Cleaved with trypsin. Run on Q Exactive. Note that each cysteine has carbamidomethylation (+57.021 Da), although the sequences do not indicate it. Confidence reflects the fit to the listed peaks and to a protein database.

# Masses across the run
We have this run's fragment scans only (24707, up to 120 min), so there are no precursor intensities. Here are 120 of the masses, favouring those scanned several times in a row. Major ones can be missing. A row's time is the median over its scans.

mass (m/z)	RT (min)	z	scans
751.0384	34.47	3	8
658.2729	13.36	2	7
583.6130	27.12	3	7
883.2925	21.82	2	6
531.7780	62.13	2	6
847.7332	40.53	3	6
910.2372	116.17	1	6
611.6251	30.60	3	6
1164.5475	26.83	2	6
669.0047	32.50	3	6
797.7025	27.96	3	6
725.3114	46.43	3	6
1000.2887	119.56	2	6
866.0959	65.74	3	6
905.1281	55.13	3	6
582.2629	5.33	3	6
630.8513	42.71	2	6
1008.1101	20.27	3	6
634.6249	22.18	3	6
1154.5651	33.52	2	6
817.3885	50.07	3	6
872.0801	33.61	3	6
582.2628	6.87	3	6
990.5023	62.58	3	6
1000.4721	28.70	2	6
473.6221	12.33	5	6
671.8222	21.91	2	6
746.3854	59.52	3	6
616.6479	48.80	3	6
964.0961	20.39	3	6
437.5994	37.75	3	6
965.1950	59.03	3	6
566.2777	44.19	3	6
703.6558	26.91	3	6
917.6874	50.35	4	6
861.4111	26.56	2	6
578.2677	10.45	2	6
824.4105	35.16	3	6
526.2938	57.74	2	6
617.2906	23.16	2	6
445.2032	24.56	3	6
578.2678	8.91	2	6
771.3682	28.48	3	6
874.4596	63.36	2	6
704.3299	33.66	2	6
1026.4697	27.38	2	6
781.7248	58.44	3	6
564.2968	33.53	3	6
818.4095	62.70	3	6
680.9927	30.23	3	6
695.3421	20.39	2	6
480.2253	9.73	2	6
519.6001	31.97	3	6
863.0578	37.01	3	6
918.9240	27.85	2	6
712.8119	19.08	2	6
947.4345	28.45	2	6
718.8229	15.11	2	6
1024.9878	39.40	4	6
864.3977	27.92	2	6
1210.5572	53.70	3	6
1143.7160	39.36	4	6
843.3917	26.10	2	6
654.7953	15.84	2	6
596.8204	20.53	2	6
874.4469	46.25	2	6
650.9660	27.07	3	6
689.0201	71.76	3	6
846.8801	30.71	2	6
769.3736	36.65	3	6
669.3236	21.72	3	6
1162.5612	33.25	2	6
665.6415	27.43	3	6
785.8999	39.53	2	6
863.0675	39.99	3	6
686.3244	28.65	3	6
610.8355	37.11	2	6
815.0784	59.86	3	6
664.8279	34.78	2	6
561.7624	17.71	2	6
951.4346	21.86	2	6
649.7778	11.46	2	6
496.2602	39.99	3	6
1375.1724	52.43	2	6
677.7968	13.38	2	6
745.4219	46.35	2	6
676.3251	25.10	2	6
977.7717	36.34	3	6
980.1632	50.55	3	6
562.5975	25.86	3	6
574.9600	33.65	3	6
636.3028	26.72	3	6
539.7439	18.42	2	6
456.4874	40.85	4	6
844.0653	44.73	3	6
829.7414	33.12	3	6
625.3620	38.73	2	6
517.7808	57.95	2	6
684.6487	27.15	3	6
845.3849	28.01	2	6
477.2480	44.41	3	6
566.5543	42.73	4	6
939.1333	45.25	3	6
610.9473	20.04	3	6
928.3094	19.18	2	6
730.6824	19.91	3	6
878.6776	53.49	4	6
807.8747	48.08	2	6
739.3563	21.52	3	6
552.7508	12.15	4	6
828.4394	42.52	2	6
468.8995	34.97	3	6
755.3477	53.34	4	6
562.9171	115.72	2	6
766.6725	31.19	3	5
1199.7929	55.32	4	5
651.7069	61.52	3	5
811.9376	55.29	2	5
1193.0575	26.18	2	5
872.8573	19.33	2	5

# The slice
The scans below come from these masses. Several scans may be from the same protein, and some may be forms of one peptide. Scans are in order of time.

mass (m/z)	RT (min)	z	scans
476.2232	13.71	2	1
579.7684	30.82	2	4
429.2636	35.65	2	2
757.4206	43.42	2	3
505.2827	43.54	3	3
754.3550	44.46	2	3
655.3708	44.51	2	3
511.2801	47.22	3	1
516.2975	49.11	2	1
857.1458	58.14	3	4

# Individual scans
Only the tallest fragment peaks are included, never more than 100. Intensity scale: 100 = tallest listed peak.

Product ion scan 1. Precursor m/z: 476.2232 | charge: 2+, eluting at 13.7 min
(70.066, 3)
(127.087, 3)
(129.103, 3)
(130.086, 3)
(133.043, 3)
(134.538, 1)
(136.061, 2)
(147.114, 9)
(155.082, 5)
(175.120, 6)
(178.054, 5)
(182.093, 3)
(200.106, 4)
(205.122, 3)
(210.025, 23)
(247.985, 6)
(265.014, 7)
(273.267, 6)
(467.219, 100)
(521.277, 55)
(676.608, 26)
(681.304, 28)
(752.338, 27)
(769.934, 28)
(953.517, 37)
Possible peptides:
* QAACTCLK [0.80]
Fragment annotation: y1-H2O at 129.103 | y1-NH3 at 130.086 | immonium C(cam) at 133.043 | y1 at 147.114 | b2-H2O at 182.093 | b2 at 200.106 | parent-H2O 2+ at 467.219 | y4 at 521.277 | y5 at 681.304 | y6 at 752.338

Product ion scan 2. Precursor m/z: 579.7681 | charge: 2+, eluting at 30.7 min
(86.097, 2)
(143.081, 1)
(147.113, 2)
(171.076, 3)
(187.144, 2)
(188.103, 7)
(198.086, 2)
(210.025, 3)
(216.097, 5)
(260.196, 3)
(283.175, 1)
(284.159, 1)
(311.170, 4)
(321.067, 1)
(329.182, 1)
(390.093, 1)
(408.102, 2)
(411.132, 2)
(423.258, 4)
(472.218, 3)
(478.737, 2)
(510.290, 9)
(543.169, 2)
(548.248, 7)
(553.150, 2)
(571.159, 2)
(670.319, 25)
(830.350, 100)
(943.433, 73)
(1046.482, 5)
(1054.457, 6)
Possible peptides:
* NTLCCSYLK [0.99]
Fragment annotation: immonium L/I at 86.097 | y1 at 147.113 | a2 at 188.103 | b2-H2O at 198.086 | b2 at 216.097 | y2 at 260.196 | b3-H2O at 311.170 | CC internal at 321.067 | b3 at 329.182 | CCS internal at 408.102 | CSY internal at 411.132 | y3 at 423.258 | y7 2+ at 472.218 | y4 at 510.290 | CCSY internal at 571.159 | y5 at 670.319 | y6 at 830.350 | y7 at 943.433

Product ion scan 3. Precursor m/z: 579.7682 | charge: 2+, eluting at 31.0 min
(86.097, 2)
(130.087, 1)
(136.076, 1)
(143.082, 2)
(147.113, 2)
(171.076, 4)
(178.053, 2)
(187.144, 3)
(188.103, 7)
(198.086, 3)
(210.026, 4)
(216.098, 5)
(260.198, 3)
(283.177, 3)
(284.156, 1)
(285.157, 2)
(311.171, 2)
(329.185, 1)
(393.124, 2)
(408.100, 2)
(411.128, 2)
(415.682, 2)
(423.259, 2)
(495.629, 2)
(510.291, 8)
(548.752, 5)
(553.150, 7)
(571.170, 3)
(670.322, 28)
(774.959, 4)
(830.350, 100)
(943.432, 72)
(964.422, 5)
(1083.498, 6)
The same precursor as scan 2 and at about the same time. The peaks in common include scan 2's b3, y1, y2, y3, y4, y5, y6 and y7.
Possible peptides:
* NTLCCSYLK [0.99]
Fragment annotation: immonium L/I at 86.097 | y1-NH3 at 130.087 | immonium Y at 136.076 | y1 at 147.113 | a2 at 188.103 | b2-H2O at 198.086 | b2 at 216.098 | y2 at 260.198 | b3-H2O at 311.171 | b3 at 329.185 | CCS internal at 408.100 | y6 2+ at 415.682 | y3 at 423.259 | y4 at 510.291 | y5 at 670.322 | y6 at 830.350 | y7 at 943.432

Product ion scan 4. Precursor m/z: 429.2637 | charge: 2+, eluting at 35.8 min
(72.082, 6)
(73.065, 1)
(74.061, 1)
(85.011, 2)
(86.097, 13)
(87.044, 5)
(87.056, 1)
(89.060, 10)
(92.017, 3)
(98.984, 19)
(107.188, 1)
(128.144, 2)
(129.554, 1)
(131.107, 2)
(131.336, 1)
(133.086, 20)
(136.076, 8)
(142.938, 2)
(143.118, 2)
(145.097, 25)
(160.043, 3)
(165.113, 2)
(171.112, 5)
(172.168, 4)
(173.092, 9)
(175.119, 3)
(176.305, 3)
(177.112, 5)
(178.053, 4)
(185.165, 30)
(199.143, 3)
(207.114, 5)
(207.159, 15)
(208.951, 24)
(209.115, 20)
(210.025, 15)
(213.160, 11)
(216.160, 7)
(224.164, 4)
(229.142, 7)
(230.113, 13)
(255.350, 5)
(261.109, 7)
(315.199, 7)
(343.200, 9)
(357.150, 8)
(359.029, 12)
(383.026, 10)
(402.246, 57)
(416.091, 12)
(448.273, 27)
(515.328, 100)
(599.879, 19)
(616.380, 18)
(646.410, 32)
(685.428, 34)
Possible peptides:
* TAGLIGLGR [0.55]
Fragment annotation: a1 at 74.061 | immonium L/I at 86.097 | a2 at 145.097 | b2 at 173.092 | y1 at 175.119 | b3 at 230.113 | b4 at 343.200 | y4 at 402.246 | y5 at 515.328 | y7 at 685.428

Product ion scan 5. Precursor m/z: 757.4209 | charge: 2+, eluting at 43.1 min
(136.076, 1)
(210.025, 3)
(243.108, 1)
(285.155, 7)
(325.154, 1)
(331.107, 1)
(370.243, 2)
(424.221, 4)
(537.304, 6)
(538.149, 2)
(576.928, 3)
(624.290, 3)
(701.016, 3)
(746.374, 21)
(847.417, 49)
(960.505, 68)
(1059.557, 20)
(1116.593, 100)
Possible peptides:
* LGNIGVLTGTNGEIR [0.75]
* LGNIGVLTGESGQIR [0.15]
Another sequence also explains some of the peaks.
Fragment annotation, assuming the first: b3 at 285.155 | y8 2+ at 424.221 | b6-NH3 at 537.304 | y7 at 746.374 | y8 at 847.417 | y9 at 960.505 | y11 at 1116.593

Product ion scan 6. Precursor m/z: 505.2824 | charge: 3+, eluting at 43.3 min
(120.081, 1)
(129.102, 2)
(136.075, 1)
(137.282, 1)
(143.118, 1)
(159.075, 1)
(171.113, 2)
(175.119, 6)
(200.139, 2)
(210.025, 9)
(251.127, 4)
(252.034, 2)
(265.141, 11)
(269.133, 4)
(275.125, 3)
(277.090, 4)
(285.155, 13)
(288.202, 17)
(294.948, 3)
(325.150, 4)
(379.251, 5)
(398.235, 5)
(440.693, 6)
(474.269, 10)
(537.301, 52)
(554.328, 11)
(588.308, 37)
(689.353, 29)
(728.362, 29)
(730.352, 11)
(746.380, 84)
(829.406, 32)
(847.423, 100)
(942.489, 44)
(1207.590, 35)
Possible peptides:
* LGNIGVLTGTNGEIR [0.99]
Fragment annotation: a2 at 143.118 | TG internal at 159.075 | b2 at 171.113 | y1 at 175.119 | b3 at 285.155 | y2 at 288.202 | b4 at 398.235 | y4 at 474.269 | b6-NH3 at 537.301 | b6 at 554.328 | y5 at 588.308 | y6 at 689.353 | y7-H2O at 728.362 | y7 at 746.380 | y8-H2O at 829.406 | y8 at 847.423 | y9-H2O at 942.489

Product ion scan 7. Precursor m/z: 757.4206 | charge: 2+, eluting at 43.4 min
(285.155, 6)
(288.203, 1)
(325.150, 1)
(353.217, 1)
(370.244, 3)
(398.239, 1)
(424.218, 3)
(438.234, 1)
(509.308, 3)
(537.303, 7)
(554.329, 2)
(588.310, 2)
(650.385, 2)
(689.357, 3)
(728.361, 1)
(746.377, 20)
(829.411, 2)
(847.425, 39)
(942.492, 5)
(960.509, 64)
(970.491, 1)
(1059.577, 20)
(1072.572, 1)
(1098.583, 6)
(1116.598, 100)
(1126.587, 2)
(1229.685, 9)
The same neutral mass as scan 6, at another charge and at about the same time. The peaks in common include scan 6's b3, b4, b6, y2, y5, y6, y7 and y8.
Possible peptides:
* LGNIGVLTGTNGEIR [0.99]
Fragment annotation: b3 at 285.155 | y2 at 288.203 | a4 at 370.244 | b4 at 398.239 | y8 2+ at 424.218 | b5-NH3 at 438.234 | b6-NH3 at 537.303 | b6 at 554.329 | y5 at 588.310 | b7-NH3 at 650.385 | y6 at 689.357 | y7-H2O at 728.361 | y7 at 746.377 | y8-H2O at 829.411 | y8 at 847.425 | y9-H2O at 942.492 | y9 at 960.509 | y10 at 1059.577 | y11-H2O at 1098.583 | y11 at 1116.598 | y12 at 1229.685

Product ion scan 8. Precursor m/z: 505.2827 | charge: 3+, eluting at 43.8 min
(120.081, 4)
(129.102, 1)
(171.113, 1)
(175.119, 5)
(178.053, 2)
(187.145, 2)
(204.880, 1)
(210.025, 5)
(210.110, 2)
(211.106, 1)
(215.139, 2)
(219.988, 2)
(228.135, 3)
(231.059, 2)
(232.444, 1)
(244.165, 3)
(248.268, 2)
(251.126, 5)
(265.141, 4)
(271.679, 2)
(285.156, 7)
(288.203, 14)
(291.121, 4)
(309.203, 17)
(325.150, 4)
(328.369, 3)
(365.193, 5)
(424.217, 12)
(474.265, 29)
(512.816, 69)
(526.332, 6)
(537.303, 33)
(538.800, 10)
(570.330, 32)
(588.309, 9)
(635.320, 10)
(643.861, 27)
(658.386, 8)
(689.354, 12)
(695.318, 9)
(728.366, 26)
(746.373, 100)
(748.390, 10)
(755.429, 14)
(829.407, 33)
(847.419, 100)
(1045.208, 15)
The same neutral mass as scan 7, in a different charge state and at about the same time. The peaks in common include that scan's b3, y2, y5, y6, y7, y8 and y8 2+.
Possible peptides:
* LGNIGVLTGTNGEIR [0.99]
Fragment annotation: b2 at 171.113 | y1 at 175.119 | LT-CO internal at 187.145 | LT internal at 215.139 | NI internal at 228.135 | b3 at 285.156 | y2 at 288.203 | y8 2+ at 424.217 | y4 at 474.265 | b6-NH3 at 537.303 | y5 at 588.309 | y6 at 689.354 | y7-H2O at 728.366 | y7 at 746.373 | y8-H2O at 829.407 | y8 at 847.419

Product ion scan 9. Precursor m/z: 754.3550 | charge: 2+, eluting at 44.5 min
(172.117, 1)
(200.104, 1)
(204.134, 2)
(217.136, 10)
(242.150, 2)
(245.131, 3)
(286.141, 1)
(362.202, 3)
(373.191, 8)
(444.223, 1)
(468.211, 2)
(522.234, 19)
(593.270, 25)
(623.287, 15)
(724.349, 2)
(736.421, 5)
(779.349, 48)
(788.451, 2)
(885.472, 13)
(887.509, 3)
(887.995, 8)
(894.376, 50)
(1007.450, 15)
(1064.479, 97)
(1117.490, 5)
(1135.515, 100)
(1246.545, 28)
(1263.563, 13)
Possible peptides:
* MLQAGLDWACGTGK [0.99]
Fragment annotation: QA internal at 200.104 | y2 at 204.134 | a2 at 217.136 | LQ internal at 242.150 | b2 at 245.131 | GLD internal at 286.141 | y4 at 362.202 | b3 at 373.191 | b4 at 444.223 | y5 at 522.234 | y6 at 593.270 | y12-H2O 2+ at 623.287 | y7 at 779.349 | y8 at 894.376 | y9 at 1007.450 | y10 at 1064.479 | y11 at 1135.515 | y12-NH3 at 1246.545 | y12 at 1263.563

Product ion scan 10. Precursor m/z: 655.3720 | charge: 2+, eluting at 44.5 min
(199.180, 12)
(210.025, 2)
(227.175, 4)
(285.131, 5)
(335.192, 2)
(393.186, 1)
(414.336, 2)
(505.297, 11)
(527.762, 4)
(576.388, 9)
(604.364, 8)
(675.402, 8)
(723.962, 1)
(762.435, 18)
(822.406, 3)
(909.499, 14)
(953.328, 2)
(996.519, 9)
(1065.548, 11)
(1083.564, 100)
Possible peptides:
* LISSFSAVGLSTK [0.99]
Fragment annotation: a2 at 199.180 | b2 at 227.175 | y3 at 335.192 | y5 at 505.297 | y6 at 604.364 | y7 at 675.402 | y8 at 762.435 | y9 at 909.499 | y11-H2O at 1065.548 | y11 at 1083.564

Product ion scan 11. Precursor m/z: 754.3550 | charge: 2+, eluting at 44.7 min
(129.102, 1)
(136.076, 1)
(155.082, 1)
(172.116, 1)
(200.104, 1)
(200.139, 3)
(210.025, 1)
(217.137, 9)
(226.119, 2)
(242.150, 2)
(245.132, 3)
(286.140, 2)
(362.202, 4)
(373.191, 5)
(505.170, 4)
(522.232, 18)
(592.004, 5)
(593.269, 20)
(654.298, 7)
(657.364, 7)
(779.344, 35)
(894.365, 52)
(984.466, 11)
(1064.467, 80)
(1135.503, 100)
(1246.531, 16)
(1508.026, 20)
The same precursor as scan 9 and at about the same time. Shared peaks include that scan's b3, y4, y5, y6, y7, y8, y10 and y11.
Possible peptides:
* MLQAGLDWACGTGK [0.99]
Fragment annotation: y1-H2O at 129.102 | QA internal at 200.104 | a2 at 217.137 | LQ internal at 242.150 | b2 at 245.132 | GLD internal at 286.140 | y4 at 362.202 | b3 at 373.191 | y5 at 522.232 | y6 at 593.269 | y7 at 779.344 | y8 at 894.365 | y10 at 1064.467 | y11 at 1135.503 | y12-NH3 at 1246.531

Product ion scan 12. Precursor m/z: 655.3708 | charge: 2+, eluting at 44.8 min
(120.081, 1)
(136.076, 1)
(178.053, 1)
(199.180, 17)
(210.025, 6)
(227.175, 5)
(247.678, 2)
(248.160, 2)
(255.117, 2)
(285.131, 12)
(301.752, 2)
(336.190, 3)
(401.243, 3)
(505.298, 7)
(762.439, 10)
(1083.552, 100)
The same precursor as scan 10 and at about the same time. The peaks in common include that scan's b2, y5, y8 and y11.
Possible peptides:
* LISSFSAVGLSTK [0.90]
Fragment annotation: immonium F at 120.081 | a2 at 199.180 | b2 at 227.175 | y2 at 248.160 | b4 at 401.243 | y5 at 505.298 | y8 at 762.439 | y11 at 1083.552

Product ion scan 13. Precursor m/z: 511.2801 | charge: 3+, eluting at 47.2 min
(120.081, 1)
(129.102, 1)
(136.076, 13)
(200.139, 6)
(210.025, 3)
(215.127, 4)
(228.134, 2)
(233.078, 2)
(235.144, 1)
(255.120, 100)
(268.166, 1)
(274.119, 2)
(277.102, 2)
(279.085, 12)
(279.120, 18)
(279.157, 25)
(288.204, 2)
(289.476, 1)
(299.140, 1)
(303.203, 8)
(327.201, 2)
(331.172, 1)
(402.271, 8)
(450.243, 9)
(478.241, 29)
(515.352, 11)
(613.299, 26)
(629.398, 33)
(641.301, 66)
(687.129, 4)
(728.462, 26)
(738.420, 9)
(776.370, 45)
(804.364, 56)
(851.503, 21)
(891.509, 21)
Possible peptides:
* RSSFYYVNLVGVK [0.99]
Fragment annotation: immonium F at 120.081 | y1-H2O at 129.102 | immonium Y at 136.076 | NL-CO internal at 200.139 | NL internal at 228.134 | y3 at 303.203 | VNL internal at 327.201 | b3 at 331.172 | y4 at 402.271 | a4 at 450.243 | b4 at 478.241 | y5 at 515.352 | y6 at 629.398 | b5 at 641.301 | y7 at 728.462 | a6 at 776.370 | b6 at 804.364

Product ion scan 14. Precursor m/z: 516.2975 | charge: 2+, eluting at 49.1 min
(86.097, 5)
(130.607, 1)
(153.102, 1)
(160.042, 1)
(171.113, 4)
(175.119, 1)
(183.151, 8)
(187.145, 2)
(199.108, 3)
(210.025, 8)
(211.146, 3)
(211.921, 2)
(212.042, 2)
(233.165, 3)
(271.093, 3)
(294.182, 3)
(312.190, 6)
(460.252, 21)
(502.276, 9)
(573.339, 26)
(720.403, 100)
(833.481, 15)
Possible peptides:
* TPLFLGLDR [0.99]
Fragment annotation: immonium L/I at 86.097 | a2 at 171.113 | y1 at 175.119 | PL-CO internal at 183.151 | b2 at 199.108 | PL internal at 211.146 | b3-H2O at 294.182 | b3 at 312.190 | y4 at 460.252 | y5 at 573.339 | y6 at 720.403 | y7 at 833.481

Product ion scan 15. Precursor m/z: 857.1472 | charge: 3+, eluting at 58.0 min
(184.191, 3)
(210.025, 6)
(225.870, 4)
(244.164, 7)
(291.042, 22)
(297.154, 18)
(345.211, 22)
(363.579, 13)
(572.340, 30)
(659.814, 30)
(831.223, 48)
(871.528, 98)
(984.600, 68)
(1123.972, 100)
Possible peptides:
* TTLPAQPGIALSTGNYIVTVGIGTPK [0.60]
Fragment annotation: y2 at 244.164 | PAQ internal at 297.154 | y3 at 345.211 | y6 at 572.340 | y9 at 871.528 | y10 at 984.600

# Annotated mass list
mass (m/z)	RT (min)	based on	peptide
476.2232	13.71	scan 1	QAACTCLK (uncertain)
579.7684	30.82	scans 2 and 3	NTLCCSYLK
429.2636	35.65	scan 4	TAGLIGLGR (uncertain)
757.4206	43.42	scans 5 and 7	LGNIGVLTGTNGEIR
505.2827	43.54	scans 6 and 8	LGNIGVLTGTNGEIR
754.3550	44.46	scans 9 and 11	MLQAGLDWACGTGK
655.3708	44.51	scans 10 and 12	LISSFSAVGLSTK
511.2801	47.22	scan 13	RSSFYYVNLVGVK
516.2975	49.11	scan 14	TPLFLGLDR
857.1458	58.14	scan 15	TTLPAQPGIALSTGNYIVTVGIGTPK (uncertain)